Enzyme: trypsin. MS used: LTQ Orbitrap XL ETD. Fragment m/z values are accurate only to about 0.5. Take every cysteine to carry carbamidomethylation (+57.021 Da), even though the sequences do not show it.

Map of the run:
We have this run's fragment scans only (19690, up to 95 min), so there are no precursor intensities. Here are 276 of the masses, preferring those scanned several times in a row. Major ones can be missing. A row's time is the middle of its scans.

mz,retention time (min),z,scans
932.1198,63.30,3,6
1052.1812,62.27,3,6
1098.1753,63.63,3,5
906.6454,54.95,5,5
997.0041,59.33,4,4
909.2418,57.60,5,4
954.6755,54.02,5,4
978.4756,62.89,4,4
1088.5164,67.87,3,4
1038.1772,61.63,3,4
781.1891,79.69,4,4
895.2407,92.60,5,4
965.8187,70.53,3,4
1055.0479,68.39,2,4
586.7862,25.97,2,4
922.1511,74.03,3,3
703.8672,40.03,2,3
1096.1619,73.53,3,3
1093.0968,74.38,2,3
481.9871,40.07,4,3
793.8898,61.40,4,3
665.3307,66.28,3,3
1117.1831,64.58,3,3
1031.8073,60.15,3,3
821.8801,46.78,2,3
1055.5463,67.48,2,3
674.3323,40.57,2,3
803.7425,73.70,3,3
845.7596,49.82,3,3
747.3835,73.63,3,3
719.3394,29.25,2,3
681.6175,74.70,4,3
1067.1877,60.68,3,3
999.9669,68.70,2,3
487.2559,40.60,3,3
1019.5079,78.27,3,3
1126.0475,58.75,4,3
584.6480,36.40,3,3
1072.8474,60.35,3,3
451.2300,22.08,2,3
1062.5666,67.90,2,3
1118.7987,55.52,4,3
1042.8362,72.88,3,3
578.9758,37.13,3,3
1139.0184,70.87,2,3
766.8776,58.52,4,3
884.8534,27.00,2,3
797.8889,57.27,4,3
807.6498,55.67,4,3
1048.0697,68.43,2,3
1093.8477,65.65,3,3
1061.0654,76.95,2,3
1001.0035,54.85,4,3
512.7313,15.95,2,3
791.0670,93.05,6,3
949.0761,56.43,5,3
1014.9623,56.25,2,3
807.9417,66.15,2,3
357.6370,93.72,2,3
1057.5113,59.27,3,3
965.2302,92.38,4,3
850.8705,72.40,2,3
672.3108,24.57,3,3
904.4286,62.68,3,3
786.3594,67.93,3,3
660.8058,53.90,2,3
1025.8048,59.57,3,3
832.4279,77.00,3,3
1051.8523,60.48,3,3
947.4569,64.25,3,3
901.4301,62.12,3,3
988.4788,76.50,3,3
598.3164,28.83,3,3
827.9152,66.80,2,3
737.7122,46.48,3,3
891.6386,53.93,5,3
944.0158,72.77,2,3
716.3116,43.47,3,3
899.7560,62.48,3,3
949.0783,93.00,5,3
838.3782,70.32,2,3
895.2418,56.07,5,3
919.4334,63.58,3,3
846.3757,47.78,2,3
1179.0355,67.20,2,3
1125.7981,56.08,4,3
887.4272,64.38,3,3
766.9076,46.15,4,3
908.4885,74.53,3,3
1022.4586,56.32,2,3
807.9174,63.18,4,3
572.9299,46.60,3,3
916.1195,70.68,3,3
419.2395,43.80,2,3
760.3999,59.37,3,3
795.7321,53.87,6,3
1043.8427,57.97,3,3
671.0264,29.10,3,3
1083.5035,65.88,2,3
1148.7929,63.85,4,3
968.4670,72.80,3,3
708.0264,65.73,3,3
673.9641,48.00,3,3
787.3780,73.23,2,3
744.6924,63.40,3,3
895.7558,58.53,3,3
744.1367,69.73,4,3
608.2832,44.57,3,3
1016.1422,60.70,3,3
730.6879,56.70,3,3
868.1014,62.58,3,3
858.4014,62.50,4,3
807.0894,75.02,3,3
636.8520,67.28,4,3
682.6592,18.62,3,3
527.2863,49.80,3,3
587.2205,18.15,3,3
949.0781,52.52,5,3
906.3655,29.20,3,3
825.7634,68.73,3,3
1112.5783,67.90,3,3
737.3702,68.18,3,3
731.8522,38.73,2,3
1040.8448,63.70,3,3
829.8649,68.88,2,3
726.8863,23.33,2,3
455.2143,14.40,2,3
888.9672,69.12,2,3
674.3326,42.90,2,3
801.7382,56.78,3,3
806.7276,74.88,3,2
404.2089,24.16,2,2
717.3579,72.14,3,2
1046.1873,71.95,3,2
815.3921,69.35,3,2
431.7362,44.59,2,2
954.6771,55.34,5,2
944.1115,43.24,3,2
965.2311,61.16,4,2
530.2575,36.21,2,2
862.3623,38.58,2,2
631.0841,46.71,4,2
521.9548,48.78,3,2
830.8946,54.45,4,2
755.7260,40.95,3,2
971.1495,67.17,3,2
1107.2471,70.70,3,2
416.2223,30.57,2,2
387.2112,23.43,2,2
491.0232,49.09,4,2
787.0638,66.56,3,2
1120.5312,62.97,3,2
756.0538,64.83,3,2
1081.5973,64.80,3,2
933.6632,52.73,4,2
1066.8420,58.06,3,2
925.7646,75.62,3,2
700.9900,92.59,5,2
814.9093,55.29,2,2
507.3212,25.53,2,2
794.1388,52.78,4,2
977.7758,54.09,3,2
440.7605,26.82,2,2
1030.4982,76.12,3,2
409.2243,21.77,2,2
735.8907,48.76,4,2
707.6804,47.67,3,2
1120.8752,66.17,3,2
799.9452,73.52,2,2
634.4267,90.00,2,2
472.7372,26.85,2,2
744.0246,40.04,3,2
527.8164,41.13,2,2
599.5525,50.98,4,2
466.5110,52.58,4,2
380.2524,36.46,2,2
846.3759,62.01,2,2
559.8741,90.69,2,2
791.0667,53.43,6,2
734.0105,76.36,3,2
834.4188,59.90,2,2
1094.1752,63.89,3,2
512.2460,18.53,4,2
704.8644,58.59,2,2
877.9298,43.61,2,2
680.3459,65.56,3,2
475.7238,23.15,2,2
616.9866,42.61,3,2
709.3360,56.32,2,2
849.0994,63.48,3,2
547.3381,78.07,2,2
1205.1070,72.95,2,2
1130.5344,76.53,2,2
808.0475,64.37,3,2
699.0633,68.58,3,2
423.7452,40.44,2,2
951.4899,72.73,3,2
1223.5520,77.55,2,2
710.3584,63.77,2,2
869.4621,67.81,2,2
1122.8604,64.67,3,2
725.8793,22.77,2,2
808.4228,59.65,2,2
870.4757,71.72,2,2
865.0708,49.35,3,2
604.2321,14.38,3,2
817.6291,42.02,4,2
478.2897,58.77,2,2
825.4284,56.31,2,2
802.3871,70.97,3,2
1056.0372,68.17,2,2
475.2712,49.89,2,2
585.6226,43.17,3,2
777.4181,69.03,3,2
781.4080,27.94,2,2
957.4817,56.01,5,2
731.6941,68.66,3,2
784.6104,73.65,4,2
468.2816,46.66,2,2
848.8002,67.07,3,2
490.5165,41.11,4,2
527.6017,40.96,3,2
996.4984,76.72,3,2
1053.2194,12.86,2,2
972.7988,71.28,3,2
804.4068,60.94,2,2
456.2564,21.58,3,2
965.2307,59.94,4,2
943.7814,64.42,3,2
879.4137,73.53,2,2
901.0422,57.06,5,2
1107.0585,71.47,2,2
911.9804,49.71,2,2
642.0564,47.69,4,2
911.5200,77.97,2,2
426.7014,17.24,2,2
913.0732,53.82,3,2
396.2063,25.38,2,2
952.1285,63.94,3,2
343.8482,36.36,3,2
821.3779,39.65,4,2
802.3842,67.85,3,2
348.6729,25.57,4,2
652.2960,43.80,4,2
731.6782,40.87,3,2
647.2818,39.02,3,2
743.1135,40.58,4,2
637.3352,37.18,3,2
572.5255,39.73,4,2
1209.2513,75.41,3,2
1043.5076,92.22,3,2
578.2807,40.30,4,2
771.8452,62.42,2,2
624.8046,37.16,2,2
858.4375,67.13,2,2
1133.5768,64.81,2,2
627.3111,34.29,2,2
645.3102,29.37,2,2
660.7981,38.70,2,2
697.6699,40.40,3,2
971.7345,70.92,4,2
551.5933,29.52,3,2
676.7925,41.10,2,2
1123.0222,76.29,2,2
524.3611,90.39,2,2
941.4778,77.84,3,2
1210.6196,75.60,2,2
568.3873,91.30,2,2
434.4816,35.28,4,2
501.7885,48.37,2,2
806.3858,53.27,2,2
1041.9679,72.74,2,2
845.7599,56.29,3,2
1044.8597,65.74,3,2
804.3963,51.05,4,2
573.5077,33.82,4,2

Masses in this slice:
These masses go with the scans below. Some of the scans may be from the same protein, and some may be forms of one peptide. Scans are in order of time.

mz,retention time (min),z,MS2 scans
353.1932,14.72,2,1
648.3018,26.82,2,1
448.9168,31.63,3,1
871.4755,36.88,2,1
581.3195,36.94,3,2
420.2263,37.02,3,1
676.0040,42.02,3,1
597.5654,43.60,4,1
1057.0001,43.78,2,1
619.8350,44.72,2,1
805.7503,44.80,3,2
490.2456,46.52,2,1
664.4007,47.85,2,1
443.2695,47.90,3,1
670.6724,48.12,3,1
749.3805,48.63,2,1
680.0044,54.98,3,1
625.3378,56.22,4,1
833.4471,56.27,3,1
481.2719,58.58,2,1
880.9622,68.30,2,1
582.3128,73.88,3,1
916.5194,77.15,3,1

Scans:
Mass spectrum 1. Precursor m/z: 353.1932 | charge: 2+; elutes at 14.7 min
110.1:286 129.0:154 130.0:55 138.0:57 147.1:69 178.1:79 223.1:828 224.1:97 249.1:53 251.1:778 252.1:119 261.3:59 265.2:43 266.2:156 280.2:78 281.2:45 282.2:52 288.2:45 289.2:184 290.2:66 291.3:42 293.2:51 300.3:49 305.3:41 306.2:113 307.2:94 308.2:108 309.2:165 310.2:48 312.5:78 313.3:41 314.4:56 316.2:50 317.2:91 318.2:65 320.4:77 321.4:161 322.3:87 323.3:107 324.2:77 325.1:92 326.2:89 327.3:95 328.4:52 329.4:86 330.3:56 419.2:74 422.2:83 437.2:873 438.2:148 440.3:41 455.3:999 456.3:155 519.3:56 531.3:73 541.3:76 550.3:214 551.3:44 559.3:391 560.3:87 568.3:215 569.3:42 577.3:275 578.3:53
Top hit: HIGGGHK
Est. probability: 0.70
Peak labels: 455.3: y5, 223.1: a2, 251.1: b2, 559.3: b6, 568.3: y6, 266.2: y2-H2O, 456.3: y5 13C, 129.0: y1-H2O, 308.2: b3, 560.3: b6 13C, 422.2: b5, 280.2: a3, 541.3: b6-H2O, 531.3: a6, 147.1: y1, 569.3: y6 13C

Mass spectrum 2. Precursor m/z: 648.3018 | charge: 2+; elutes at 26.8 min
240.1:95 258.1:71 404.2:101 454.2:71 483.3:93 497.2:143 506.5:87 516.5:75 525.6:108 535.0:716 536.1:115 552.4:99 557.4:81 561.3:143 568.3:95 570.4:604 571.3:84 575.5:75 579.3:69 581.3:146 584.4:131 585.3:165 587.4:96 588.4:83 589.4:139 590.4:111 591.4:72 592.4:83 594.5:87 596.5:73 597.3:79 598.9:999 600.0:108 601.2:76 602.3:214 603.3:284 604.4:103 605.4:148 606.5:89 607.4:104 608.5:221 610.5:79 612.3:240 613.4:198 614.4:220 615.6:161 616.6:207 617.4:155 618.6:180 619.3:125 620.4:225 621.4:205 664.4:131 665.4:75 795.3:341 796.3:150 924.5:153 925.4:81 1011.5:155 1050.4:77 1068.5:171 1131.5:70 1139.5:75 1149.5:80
Top hit: VGAGSEMEMKEK
Est. probability: 0.99
Peak labels: 598.9: y11++, 535.0: y4 or y9++, 570.4: y10++, 795.3: y6, 614.4: b7-H2O, 1068.5: y9, 1011.5: y8, 924.5: y7, 796.3: y6 13C, 664.4: y5, 404.2: y3, 483.3: b6-H2O, 506.5: y8++, 925.4: y7 13C, 1149.5: b11, 1050.4: y9-H2O, 575.5: b11++, 1139.5: y10, 665.4: y5 13C, 258.1: y2-H2O, 1131.5: b11-H2O

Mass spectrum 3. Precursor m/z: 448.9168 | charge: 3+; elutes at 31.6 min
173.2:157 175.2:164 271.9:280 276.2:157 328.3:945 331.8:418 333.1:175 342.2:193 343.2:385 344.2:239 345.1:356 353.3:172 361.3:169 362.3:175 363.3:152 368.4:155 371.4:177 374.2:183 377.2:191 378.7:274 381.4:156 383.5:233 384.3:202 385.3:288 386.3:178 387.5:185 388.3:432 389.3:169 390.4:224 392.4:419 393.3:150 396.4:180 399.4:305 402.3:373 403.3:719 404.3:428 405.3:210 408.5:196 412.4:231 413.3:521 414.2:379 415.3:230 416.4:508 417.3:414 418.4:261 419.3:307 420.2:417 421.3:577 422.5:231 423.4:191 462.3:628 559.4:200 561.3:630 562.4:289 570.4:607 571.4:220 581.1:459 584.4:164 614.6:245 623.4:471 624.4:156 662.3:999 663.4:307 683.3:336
Top hit: VGKEGVITVEEGK
Est. probability: 0.99
Peak labels: 662.3: y6, 561.3: y5, 462.3: y4, 570.4: b6, 623.4: y12++, 388.3: y7++, 331.8: y6++, 683.3: b7, 663.4: y6 13C, 562.4: y5 13C, 342.2: b7++

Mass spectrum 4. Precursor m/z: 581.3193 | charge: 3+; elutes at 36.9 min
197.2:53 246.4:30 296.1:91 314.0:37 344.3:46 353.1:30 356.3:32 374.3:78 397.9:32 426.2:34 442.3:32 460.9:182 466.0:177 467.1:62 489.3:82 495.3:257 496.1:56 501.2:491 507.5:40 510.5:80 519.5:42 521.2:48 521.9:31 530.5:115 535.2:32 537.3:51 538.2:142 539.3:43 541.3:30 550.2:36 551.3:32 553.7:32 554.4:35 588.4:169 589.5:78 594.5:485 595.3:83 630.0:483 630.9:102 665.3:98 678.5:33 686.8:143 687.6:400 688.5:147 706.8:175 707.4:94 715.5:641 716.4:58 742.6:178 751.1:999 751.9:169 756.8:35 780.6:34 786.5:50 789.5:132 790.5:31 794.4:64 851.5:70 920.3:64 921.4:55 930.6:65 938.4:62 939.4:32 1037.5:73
Top hit: QIAGNAGAEGSVVVDKVK
Est. probability: 0.99
Peak labels: 751.1: y16++, 715.5: y15++, 501.2: y16+++, 594.5: y12++, 630.0: y13++, 687.6: y6, 466.0: y9++, 588.4: y5, 688.5: y6 13C, 686.8: y14++, 538.2: b6-NH3, 789.5: b17-H2O++, 530.5: y10++, 665.3: b8-H2O, 296.1: b3-NH3, 489.3: y4, 374.3: y3, 589.5: y5 13C, 1037.5: b12-H2O, 851.5: b10-H2O, 930.6: y9, 794.4: b9-H2O, 938.4: b11-H2O, 537.3: b6-H2O, 786.5: y7, 539.3: b6-NH3 13C, 939.4: b11-H2O 13C, 356.3: y3-H2O, 246.4: y2

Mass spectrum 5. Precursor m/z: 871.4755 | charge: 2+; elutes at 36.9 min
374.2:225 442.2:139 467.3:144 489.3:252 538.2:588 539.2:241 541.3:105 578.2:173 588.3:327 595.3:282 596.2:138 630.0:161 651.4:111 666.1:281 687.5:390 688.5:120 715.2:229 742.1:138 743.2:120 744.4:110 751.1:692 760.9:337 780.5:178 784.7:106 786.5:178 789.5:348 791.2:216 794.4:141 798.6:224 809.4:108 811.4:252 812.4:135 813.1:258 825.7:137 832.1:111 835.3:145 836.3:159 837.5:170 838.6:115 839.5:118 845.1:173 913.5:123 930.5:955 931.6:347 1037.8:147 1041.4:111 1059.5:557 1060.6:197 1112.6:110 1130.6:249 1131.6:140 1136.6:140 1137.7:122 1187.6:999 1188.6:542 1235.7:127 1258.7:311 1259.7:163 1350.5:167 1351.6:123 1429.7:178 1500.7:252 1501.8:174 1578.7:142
Same neutral mass as scan 4, at another charge and at about the same time. Recurring here: scan 4's y4, y5, y6, y7, y9, y13++, y15++ and y16++.
Top hit: QIAGNAGAEGSVVVDKVK
Est. probability: 0.99
Peak labels: 1187.6: y12, 930.5: y9, 751.1: y16++, 538.2: b6-NH3, 1059.5: y10, 1188.6: y12 13C, 687.5: y6, 931.6: y9 13C, 588.3: y5, 1258.7: y13, 595.3: b7-NH3, 489.3: y4, 1500.7: y16, 1130.6: y11, 539.2: b6-NH3 13C, 715.2: y15++, 374.2: y3, 798.6: b17++ or y17-H2O++, 1060.6: y10 13C, 786.5: y7, 1429.7: y15, 1501.8: y16 13C, 1350.5: b15-H2O, 1259.7: y13 13C, 630.0: y13++, 794.4: b9-H2O, 1136.6: b13-H2O, 1131.6: y11 13C, 596.2: b7-NH3 13C, 913.5: y9-NH3, 1137.7: b13-H2O 13C, 688.5: y6 13C, 1112.6: y11-H2O

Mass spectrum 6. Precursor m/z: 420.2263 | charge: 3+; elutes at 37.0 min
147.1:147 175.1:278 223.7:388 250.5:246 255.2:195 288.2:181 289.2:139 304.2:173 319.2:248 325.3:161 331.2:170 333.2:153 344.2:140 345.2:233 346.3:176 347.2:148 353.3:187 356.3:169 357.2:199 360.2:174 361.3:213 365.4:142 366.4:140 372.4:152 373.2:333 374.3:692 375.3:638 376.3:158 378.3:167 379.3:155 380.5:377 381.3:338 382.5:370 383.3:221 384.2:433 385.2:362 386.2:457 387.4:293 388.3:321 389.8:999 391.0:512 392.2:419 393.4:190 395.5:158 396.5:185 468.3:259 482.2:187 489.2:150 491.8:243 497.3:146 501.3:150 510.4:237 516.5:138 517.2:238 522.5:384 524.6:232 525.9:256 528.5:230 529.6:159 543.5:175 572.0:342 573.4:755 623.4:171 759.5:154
Top hit: DGVLVSDNAGALK
Est. probability: 0.50
Peak labels: 573.4: y6, 388.3: y4, 331.2: y3, 147.1: y1

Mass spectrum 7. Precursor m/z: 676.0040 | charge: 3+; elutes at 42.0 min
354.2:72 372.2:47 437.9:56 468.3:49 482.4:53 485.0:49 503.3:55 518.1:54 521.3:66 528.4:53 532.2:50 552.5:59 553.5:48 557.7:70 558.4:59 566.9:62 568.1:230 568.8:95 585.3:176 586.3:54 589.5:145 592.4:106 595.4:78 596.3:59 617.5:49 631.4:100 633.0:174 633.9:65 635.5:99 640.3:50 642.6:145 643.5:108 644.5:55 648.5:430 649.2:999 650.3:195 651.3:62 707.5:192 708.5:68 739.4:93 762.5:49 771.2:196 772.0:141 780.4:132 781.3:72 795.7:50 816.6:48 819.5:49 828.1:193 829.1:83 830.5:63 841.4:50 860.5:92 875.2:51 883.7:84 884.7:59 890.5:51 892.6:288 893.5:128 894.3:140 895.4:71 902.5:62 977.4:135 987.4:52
Top hit: EIELKDKFENMGAQM(+15.99)VK
Est. probability: 0.99
Peak labels: 649.2: y6, 892.6: y15++, 771.2: y13++, 650.3: y6 13C, 828.1: y14++, 707.5: y12++, 633.0: y16+++, 894.3: y8, 780.4: y7, 592.4: y5, 781.3: y7 13C, 895.4: y8 13C, 521.3: y4, 566.9: b9++, 372.2: b3

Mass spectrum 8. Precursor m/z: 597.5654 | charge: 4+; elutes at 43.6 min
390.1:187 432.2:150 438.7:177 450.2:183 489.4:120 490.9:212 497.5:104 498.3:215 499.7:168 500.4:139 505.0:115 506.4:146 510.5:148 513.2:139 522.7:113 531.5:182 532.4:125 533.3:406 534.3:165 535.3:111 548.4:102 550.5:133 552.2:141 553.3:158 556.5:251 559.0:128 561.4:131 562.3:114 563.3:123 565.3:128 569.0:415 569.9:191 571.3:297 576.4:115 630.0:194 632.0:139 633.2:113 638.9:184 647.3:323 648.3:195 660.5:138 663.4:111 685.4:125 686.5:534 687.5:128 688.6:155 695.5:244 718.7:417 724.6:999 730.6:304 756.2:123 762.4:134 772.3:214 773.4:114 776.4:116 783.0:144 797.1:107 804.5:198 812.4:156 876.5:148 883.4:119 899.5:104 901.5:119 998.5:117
Top hit: VVIDKENTVIVDGAGTEASVNTR
Est. probability: 0.99
Peak labels: 718.7: b14-H2O++, 647.3: y6, 730.6: y21+++, 556.5: b10++, 695.5: y14++, 390.1: y3, 638.9: y13++, 756.2: b15++, 489.4: y4, 998.5: b9, 776.4: y7, 576.4: y5, 663.4: b12++, 899.5: b8

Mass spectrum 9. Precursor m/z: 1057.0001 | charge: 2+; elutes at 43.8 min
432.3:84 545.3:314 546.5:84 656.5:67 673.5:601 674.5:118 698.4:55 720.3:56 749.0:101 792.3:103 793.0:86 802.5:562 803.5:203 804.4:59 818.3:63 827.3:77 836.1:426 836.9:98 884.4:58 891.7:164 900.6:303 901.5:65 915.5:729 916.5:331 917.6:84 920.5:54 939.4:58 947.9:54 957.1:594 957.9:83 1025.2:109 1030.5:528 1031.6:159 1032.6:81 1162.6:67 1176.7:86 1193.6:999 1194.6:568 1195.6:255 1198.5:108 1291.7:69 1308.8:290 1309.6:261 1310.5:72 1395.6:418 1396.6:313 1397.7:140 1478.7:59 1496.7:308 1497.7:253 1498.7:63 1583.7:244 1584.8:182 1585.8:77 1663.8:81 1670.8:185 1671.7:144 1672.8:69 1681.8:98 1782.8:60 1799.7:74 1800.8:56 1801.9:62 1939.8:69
Top hit: AEIESSTSDYDIEKLQER
Est. probability: 0.99
Peak labels: 1193.6: y9, 915.5: y7, 673.5: y5, 957.1: y16++, 1194.6: y9 13C, 802.5: y6, 1030.5: y8, 836.1: y14++, 1395.6: y11, 916.5: y7 13C, 545.3: y4, 1396.6: y11 13C, 1496.7: y12, 900.6: y15++, 1308.8: y10, 1309.6: y10 13C, 1497.7: y12 13C, 1583.7: y13, 803.5: y6 13C, 1670.8: y14, 1584.8: y13 13C, 1031.6: y8 13C, 1671.7: y14 13C, 674.5: y5 13C, 1198.5: b11, 792.3: y13++, 749.0: y12++, 1681.8: b15, 1176.7: y9-NH3, 432.3: y3, 546.5: y4 13C, 1663.8: b15-H2O, 1799.7: y15, 1291.7: y10-NH3, 656.5: y5-NH3, 1782.8: y15-NH3, 1478.7: y12-H2O, 1800.8: y15 13C, 698.4: y11++, 920.5: b9

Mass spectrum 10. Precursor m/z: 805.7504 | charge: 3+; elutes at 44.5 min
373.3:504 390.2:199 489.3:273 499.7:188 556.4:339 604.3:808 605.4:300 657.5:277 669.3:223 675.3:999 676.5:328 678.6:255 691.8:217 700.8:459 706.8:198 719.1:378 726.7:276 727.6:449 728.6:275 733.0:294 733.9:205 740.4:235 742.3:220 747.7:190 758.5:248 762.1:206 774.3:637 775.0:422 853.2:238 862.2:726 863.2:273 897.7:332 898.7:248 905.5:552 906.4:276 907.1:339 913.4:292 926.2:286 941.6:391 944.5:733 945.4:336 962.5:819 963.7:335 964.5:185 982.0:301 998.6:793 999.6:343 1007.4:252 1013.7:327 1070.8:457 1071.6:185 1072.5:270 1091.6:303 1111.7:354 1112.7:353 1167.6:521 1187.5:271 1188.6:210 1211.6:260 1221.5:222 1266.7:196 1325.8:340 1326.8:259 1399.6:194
Relative to scan 8, the neutral mass is about 28.00 Da heavier. Shared peaks include scan 8's b9, b10++, y3 and y4. Shifted by that mass: scan 8's y5 to 604.3, y6 to 675.3.
Top hit: VVIDKENTVIVDGAGTEAS(+27.99)VNTR
Est. probability: 0.90
Peak labels: 675.3: y6, 962.5: y9, 604.3: y5, 998.6: b9, 905.5: y8, 1070.8: b21++, 727.6: b14++, 1111.7: b10, 999.6: b9 13C, 1325.8: b12, 556.4: b10++, 963.7: y9 13C, 897.7: b18-H2O++, 676.5: y6 13C, 1013.7: b20++, 605.4: y5 13C, 489.3: y4, 1187.5: y12-H2O, 1072.5: y11-H2O, 1326.8: b12 13C, 691.8: b13++, 1188.6: y12-H2O 13C, 390.2: y3

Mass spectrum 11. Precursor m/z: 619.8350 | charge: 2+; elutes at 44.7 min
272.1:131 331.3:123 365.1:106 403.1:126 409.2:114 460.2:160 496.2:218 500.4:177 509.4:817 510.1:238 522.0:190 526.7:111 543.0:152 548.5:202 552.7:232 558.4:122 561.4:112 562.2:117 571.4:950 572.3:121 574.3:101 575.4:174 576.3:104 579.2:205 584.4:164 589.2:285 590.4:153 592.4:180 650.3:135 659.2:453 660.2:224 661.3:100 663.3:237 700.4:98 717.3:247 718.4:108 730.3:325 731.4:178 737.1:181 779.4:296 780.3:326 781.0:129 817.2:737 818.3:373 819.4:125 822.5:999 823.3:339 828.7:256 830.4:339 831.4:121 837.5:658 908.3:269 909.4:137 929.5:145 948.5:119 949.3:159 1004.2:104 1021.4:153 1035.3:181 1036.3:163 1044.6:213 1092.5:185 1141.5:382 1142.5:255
Top hit: TASAEEKVLYK
Est. probability: 0.75
Peak labels: 779.4: y6, 589.2: b6, 908.3: y7, 717.3: b7, 1092.5: b10, 460.2: b5, 929.5: b9, 909.4: y7 13C, 650.3: y5, 331.3: b4, 718.4: b7 13C, 700.4: b7-NH3

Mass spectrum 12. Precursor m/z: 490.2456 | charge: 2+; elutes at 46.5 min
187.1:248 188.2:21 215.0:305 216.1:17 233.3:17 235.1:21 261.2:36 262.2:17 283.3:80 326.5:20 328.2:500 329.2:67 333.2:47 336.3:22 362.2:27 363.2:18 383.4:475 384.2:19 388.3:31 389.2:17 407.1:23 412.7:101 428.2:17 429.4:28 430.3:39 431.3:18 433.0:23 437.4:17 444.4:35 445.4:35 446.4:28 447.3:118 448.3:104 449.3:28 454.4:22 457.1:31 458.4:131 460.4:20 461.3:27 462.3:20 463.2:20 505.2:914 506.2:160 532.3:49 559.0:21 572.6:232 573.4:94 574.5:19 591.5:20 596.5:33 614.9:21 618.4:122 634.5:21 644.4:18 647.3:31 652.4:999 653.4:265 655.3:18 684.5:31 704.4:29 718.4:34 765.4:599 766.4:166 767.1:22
Top hit: DVLFGDSAR
Est. probability: 0.99
Peak labels: 652.4: y6, 505.2: y5, 765.4: y7, 328.2: b3, 383.4: y7++, 215.0: b2, 653.4: y6 13C, 187.1: a2, 766.4: y7 13C, 506.2: y5 13C, 447.3: a4, 448.3: y4, 532.3: b5, 333.2: y3, 430.3: y4-H2O, 647.3: b6, 449.3: y4 13C

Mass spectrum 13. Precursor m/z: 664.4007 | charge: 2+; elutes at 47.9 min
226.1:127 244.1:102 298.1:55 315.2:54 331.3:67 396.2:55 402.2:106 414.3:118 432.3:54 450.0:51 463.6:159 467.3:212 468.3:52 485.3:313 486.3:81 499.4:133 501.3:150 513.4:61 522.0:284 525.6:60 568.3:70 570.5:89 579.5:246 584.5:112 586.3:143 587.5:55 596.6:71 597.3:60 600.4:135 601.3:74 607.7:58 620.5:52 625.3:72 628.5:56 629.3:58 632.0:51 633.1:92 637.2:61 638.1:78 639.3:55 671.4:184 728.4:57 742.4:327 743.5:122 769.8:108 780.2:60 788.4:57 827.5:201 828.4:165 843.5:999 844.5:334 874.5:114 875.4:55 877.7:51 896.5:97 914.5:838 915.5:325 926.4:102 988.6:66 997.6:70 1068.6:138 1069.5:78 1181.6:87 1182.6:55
Top hit: GIDKATAAVVAAIK
Est. probability: 0.99
Peak labels: 843.5: y9, 914.5: y10, 844.5: y9 13C, 742.4: y8, 915.5: y10 13C, 485.3: b5, 522.0: y11++, 579.5: y12++, 467.3: b5-H2O, 827.5: b9, 671.4: y7, 501.3: y5, 586.3: b6, 1068.6: b12, 600.4: y6, 499.4: b11++, 743.5: y8 13C, 414.3: b4 or b9++, 402.2: y4, 926.4: b10, 896.5: y10-H2O, 570.5: y12-H2O++, 1181.6: b13, 486.3: b5 13C, 1069.5: b12 13C, 568.3: b6-H2O, 997.6: b11, 331.3: y3, 629.3: a7, 728.4: b8, 396.2: b4-H2O, 1182.6: b13 13C

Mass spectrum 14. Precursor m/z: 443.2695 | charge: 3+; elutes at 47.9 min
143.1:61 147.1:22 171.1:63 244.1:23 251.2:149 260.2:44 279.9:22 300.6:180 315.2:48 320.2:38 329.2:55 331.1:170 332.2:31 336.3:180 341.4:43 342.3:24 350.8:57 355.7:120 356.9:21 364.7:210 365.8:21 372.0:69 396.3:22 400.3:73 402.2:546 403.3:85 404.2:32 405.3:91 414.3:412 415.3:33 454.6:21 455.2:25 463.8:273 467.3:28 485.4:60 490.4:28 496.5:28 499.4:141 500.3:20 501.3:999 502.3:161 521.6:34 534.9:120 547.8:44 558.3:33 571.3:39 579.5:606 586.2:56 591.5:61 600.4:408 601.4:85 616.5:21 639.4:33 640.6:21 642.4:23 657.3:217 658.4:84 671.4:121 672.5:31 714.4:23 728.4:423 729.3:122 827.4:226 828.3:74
The same neutral mass as scan 13, at another charge and at about the same time. Shared peaks include scan 13's b9, b11++, y3, y4, y5, y6, y7 and y12++.
Top hit: GIDKATAAVVAAIK
Est. probability: 0.99
Peak labels: 501.3: y5, 579.5: y12++, 402.2: y4, 728.4: b8, 414.3: b9++, 600.4: y6, 463.8: b10++, 827.4: b9, 657.3: b7, 364.7: b8++, 300.6: y6++, 336.3: y7++, 331.1: y3, 502.3: y5 13C, 251.2: y5++, 499.4: b11++, 729.3: b8 13C, 671.4: y7, 534.9: b12++, 355.7: b8-H2O++, 405.3: b9-H2O++, 601.4: y6 13C, 403.3: y4 13C, 658.4: b7 13C, 828.3: b9 13C, 171.1: b2, 143.1: a2, 591.5: b13++, 485.4: b5, 586.2: b6, 329.2: b7++, 260.2: y2, 672.5: y7 13C, 147.1: y1

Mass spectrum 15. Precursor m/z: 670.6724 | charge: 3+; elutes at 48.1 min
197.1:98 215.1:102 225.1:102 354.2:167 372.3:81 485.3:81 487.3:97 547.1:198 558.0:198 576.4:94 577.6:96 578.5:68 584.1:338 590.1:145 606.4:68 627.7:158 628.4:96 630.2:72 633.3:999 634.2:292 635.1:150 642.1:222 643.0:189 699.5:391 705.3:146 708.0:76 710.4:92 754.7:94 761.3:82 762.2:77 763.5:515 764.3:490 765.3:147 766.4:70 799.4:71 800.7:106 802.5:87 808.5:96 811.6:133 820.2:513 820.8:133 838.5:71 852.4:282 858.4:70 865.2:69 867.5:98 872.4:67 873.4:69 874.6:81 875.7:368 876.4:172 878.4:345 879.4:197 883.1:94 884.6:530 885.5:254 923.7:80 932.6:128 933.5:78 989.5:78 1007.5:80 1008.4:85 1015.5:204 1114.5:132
Relative to scan 7, this peptide measures about 15.99 Da lighter. The peaks in common include that scan's b3. Shifted by that mass, divided by the ion's charge: that scan's y5 to 576.4, y6 to 633.3, y8 to 878.4, y12++ to 699.5, y13++ to 763.5.
Top hit: EIELKDKFENMGAQMVK
Est. probability: 0.99
Peak labels: 633.3: y6, 884.6: y15++, 763.5: y13++, 820.2: y14++, 699.5: y12++, 878.4: y8, 634.2: y6 13C, 642.1: y11++, 558.0: b9-H2O++, 547.1: y14+++, 879.4: y8 13C, 354.2: b3-H2O, 590.1: y15+++, 932.6: b16++, 225.1: b2-H2O, 215.1: a2, 487.3: y4-H2O, 808.5: b14-H2O++, 577.6: y10++, 883.1: b15++, 576.4: y5, 710.4: b6-H2O, 372.3: b3, 485.3: b4, 1007.5: y9, 989.5: y9-H2O, 838.5: b7-H2O

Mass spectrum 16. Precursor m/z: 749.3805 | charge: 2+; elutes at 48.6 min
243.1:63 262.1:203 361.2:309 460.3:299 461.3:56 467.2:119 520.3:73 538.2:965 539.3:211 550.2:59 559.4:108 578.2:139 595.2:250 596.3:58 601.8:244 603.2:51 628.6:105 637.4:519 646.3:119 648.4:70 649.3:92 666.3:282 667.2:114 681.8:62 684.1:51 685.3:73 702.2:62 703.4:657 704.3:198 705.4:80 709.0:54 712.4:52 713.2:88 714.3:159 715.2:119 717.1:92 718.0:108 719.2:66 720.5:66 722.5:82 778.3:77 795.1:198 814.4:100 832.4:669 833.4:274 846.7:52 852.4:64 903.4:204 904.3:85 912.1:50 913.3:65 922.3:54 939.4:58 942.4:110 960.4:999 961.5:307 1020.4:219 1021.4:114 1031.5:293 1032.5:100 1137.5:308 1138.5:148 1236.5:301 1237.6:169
Top hit: (-17.03)-QIAGNAGAEGSVVVDK
Est. probability: 0.99
Peak labels: 960.4: y10, 538.2: b6, 832.4: y8, 703.4: y7, 637.4: y14++, 361.2: y3, 1137.5: b13, 961.5: y10 13C, 1236.5: b14, 460.3: y4, 1031.5: y11, 666.3: b8, 833.4: y8 13C, 595.2: b7, 601.8: y13++, 1020.4: b12-H2O, 539.3: b6 13C, 903.4: y9, 262.1: y2, 704.3: y7 13C, 1237.6: b14 13C, 1138.5: b13 13C, 578.2: b7-NH3, 646.3: y6, 467.2: b5, 667.2: b8 13C, 559.4: y5, 814.4: y8-H2O, 1032.5: y11 13C, 649.3: b8-NH3, 904.3: y9 13C, 778.3: b9-NH3, 520.3: b6-H2O, 648.4: b8-H2O, 852.4: b10, 939.4: b11, 596.3: b7 13C, 461.3: y4 13C, 922.3: b11-NH3

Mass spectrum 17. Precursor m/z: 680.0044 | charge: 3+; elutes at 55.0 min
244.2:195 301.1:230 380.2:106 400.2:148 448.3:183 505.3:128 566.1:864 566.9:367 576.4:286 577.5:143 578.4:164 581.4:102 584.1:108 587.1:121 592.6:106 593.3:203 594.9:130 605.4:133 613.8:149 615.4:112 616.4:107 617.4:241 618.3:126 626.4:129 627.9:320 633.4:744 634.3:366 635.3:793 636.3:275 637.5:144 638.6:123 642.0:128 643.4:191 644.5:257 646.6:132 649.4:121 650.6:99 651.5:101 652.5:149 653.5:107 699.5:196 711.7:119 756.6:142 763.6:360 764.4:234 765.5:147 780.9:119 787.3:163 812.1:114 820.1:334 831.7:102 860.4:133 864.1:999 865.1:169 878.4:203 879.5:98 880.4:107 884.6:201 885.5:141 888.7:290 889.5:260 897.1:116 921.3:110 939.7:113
Compared with scan 15, this peptide measures about 28.00 Da heavier. The peaks in common include that scan's y5, y6, y8, y11++, y12++, y13++ and y14++. Shifted by that mass, divided by the ion's charge: scan 15's b3 to 400.2, b15++ to 897.1.
Top hit: (+27.99)-EIELKDKFENMGAQMVK
Est. probability: 0.85
Peak labels: 633.4: y6, 634.3: y6 13C, 763.6: y13++, 820.1: y14++, 627.9: y16+++, 576.4: y5, 878.4: y8, 884.6: b7 or y15++, 699.5: y12++, 400.2: b3, 577.5: y5 13C, 642.0: y11++, 505.3: y4, 897.1: b15++, 831.7: b14++, 879.5: y8 13C

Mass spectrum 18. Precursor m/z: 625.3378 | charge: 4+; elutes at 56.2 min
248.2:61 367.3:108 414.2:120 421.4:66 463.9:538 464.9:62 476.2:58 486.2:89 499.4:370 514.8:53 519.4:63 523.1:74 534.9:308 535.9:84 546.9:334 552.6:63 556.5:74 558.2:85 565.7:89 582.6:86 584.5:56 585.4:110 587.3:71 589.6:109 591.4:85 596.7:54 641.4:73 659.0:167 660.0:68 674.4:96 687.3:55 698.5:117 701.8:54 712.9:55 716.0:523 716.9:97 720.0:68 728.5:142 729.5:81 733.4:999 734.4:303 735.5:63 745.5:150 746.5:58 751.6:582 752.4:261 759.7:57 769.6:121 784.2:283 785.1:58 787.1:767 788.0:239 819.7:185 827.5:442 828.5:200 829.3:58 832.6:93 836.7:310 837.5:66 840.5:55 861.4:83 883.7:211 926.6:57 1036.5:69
Against scan 13, the neutral mass is about 1170.54 Da heavier. The peaks in common include scan 13's b8, b9, b10 and b11++.
Top hit: GIDKATAAVVAAIKEQAQPCLDTK
Est. probability: 0.99
Peak labels: 733.4: y6, 787.1: y14++, 751.6: y13++, 463.9: b10++, 716.0: y12++, 827.5: b9, 499.4: b11++, 546.9: b17+++, 836.7: y15++, 534.9: b12++, 734.4: y6 13C, 784.2: b16++, 883.7: b18++, 828.5: b9 13C, 819.7: b17++, 728.5: b8, 414.2: b4, 589.6: b18+++, 367.3: y6++, 582.6: b13-H2O++, 591.4: b13++, 558.2: y15+++ or a6, 861.4: y7, 729.5: b8 13C, 720.0: b15++, 248.2: y2, 476.2: y4, 926.6: b10

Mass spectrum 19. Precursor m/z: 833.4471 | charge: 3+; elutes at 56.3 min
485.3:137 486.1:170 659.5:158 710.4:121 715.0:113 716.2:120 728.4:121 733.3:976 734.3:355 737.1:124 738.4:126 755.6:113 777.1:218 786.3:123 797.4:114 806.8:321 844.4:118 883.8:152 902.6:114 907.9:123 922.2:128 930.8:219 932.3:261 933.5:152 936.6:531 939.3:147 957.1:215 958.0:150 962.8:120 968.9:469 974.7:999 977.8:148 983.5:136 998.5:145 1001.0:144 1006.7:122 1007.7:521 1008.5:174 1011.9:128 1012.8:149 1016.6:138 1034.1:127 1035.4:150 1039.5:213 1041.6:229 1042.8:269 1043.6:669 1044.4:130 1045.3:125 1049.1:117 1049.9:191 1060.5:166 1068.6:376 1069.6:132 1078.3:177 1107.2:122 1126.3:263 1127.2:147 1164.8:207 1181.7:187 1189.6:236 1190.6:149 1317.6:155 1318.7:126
Same neutral mass as scan 18, at another charge and at about the same time. Shared peaks include scan 18's b8, b18++ and y6.
Top hit: GIDKATAAVVAAIKEQAQPCLDTK
Est. probability: 0.99
Peak labels: 733.3: y6, 1007.7: y19++, 1068.6: b12 or b21++, 734.3: y6 13C, 1126.3: b22++, 1189.6: y10, 957.1: y18++, 1164.8: y22++, 1181.7: b13, 1060.5: y9, 659.5: y11++, 1317.6: y11, 883.8: b18++, 1190.6: y10 13C, 485.3: b5, 1318.7: y11 13C, 1107.2: y21++, 728.4: b8, 844.4: y7-NH3

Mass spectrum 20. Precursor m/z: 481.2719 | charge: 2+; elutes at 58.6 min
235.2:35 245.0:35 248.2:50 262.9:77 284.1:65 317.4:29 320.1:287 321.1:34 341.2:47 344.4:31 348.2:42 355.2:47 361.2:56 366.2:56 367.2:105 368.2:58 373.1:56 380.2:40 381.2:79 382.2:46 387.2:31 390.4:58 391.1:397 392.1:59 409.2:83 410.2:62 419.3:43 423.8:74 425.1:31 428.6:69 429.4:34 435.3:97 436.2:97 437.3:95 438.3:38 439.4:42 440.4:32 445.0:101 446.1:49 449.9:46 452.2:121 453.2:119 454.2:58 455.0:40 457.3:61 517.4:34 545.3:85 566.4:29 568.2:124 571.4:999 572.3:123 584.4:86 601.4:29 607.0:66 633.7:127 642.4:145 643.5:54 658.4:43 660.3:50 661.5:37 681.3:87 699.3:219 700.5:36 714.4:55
Top hit: (+27.99)-SFGAPIITK
Est. probability: 0.75
Not ruled out: S(+27.99)FGAPIITK - 0.15
Peak labels under the best match: 571.4: y5, 391.1: b4, 320.1: b3, 699.3: y7, 642.4: y6, 572.3: y5 13C, 457.3: y4-NH3, 392.1: b4 13C, 361.2: y3, 373.1: b4-H2O, 714.4: b7, 643.5: y6 13C, 248.2: y2, 700.5: y7 13C, 235.2: a2, 245.0: b2-H2O

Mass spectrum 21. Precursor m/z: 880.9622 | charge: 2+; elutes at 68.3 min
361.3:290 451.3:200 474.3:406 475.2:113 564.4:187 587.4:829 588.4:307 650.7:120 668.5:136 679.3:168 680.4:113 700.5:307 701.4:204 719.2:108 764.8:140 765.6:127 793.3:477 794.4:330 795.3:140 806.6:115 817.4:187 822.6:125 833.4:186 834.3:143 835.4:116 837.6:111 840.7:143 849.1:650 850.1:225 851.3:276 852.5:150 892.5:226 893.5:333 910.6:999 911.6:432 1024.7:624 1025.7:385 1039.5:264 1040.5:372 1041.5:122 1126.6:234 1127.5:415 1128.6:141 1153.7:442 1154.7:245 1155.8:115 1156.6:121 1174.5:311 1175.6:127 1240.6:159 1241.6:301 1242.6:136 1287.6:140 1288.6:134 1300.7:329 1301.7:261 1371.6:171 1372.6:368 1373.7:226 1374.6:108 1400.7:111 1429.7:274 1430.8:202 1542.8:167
Top hit: MTVEM(+15.99)ENPLILLVDK
Est. probability: 0.99
Peak labels: 910.6: y8, 587.4: y5, 1024.7: y9, 1153.7: y10, 911.6: y8 13C, 474.3: y4, 1025.7: y9 13C, 1300.7: y11, 1174.5: b10, 588.4: y5 13C, 700.5: y6, 361.3: y3, 851.3: b7, 1429.7: y12, 1301.7: y11 13C, 1154.7: y10 13C, 1430.8: y12 13C, 833.4: b7-H2O, 1287.6: b11, 1288.6: b11 13C, 1175.6: b10 13C, 1156.6: b10-H2O, 806.6: y14-H2O++, 475.2: y4 13C, 1400.7: b12, 719.2: b6-H2O

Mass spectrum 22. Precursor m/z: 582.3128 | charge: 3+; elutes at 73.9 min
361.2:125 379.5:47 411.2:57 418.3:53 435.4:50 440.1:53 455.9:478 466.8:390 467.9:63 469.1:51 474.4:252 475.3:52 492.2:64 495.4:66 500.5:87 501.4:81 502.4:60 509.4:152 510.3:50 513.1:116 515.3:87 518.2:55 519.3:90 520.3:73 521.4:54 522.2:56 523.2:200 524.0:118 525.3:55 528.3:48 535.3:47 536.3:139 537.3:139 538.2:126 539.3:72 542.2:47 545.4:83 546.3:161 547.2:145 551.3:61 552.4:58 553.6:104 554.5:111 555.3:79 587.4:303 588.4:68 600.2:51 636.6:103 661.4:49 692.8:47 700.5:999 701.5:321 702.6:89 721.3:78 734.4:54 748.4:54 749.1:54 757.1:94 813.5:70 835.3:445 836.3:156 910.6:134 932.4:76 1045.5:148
Against scan 21, the neutral mass is about 15.99 Da lighter. The peaks in common include that scan's y3, y4, y5, y6 and y8. Shifted by that mass: scan 21's b7 to 835.3.
Top hit: MTVEMENPLILLVDK
Est. probability: 0.99
Peak labels: 700.5: y6, 455.9: y8++, 835.3: b7, 466.8: b8++, 701.5: y6 13C, 587.4: y5, 474.4: y4, 523.2: b9++, 836.3: b7 13C, 1045.5: b9, 910.6: y8, 361.2: y3, 513.1: y9++, 636.6: b11++, 757.1: y13++, 721.3: b6, 932.4: b8, 813.5: y7, 588.4: y5 13C, 418.3: b7++, 475.3: y4 13C

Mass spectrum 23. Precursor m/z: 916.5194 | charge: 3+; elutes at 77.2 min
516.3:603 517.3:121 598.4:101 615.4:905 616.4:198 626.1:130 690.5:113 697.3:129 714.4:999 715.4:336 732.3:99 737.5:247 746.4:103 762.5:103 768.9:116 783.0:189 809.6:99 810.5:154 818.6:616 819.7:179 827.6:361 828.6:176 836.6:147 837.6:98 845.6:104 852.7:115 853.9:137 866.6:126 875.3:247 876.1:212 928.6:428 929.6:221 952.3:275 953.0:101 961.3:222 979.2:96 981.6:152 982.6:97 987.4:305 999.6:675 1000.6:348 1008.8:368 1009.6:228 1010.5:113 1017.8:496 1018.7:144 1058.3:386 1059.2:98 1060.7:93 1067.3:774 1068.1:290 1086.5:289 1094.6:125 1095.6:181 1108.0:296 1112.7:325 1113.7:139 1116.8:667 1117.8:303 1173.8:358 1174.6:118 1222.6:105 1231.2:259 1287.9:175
Top hit: SGRPLLIVAEDVEGQALATLVVNNLR
Est. probability: 0.99
Peak labels: 714.4: y6, 615.4: y5, 1067.3: b21++, 999.6: y9, 1116.8: b22++, 818.6: b16++, 516.3: y4, 1017.8: b20++, 928.6: y8, 827.6: y7, 1173.8: b23++, 1000.6: y9 13C, 715.4: y6 13C, 1112.7: y10, 1231.2: b24++, 875.3: b17++, 737.5: b7, 961.3: b19++, 929.6: y8 13C, 616.4: y5 13C, 783.0: b15++, 828.6: y7 13C, 810.5: y7-NH3, 981.6: y9-H2O, 836.6: b8, 1113.7: y10 13C, 626.1: b12++, 517.3: y4 13C, 690.5: b13++, 598.4: y5-NH3, 837.6: b8 13C

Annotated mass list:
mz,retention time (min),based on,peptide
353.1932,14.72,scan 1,HIGGGHK (uncertain)
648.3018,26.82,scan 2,VGAGSEMEMKEK
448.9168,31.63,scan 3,VGKEGVITVEEGK
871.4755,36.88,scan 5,QIAGNAGAEGSVVVDKVK
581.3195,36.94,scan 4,QIAGNAGAEGSVVVDKVK
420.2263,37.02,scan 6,DGVLVSDNAGALK (only a guess)
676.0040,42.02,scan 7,EIELKDKFENMGAQM(+15.99)VK
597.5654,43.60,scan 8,VVIDKENTVIVDGAGTEASVNTR
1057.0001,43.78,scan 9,AEIESSTSDYDIEKLQER
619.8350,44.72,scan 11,TASAEEKVLYK (uncertain)
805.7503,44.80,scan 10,VVIDKENTVIVDGAGTEAS(+27.99)VNTR
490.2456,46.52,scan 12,DVLFGDSAR
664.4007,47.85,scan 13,GIDKATAAVVAAIK
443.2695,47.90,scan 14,GIDKATAAVVAAIK
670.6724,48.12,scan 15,EIELKDKFENMGAQMVK
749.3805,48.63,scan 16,(-17.03)-QIAGNAGAEGSVVVDK
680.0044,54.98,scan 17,(+27.99)-EIELKDKFENMGAQMVK
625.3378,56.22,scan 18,GIDKATAAVVAAIKEQAQPCLDTK
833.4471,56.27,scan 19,GIDKATAAVVAAIKEQAQPCLDTK
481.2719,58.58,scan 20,(+27.99)-SFGAPIITK (site uncertain)
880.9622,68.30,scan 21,MTVEM(+15.99)ENPLILLVDK
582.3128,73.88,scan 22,MTVEMENPLILLVDK
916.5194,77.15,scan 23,SGRPLLIVAEDVEGQALATLVVNNLR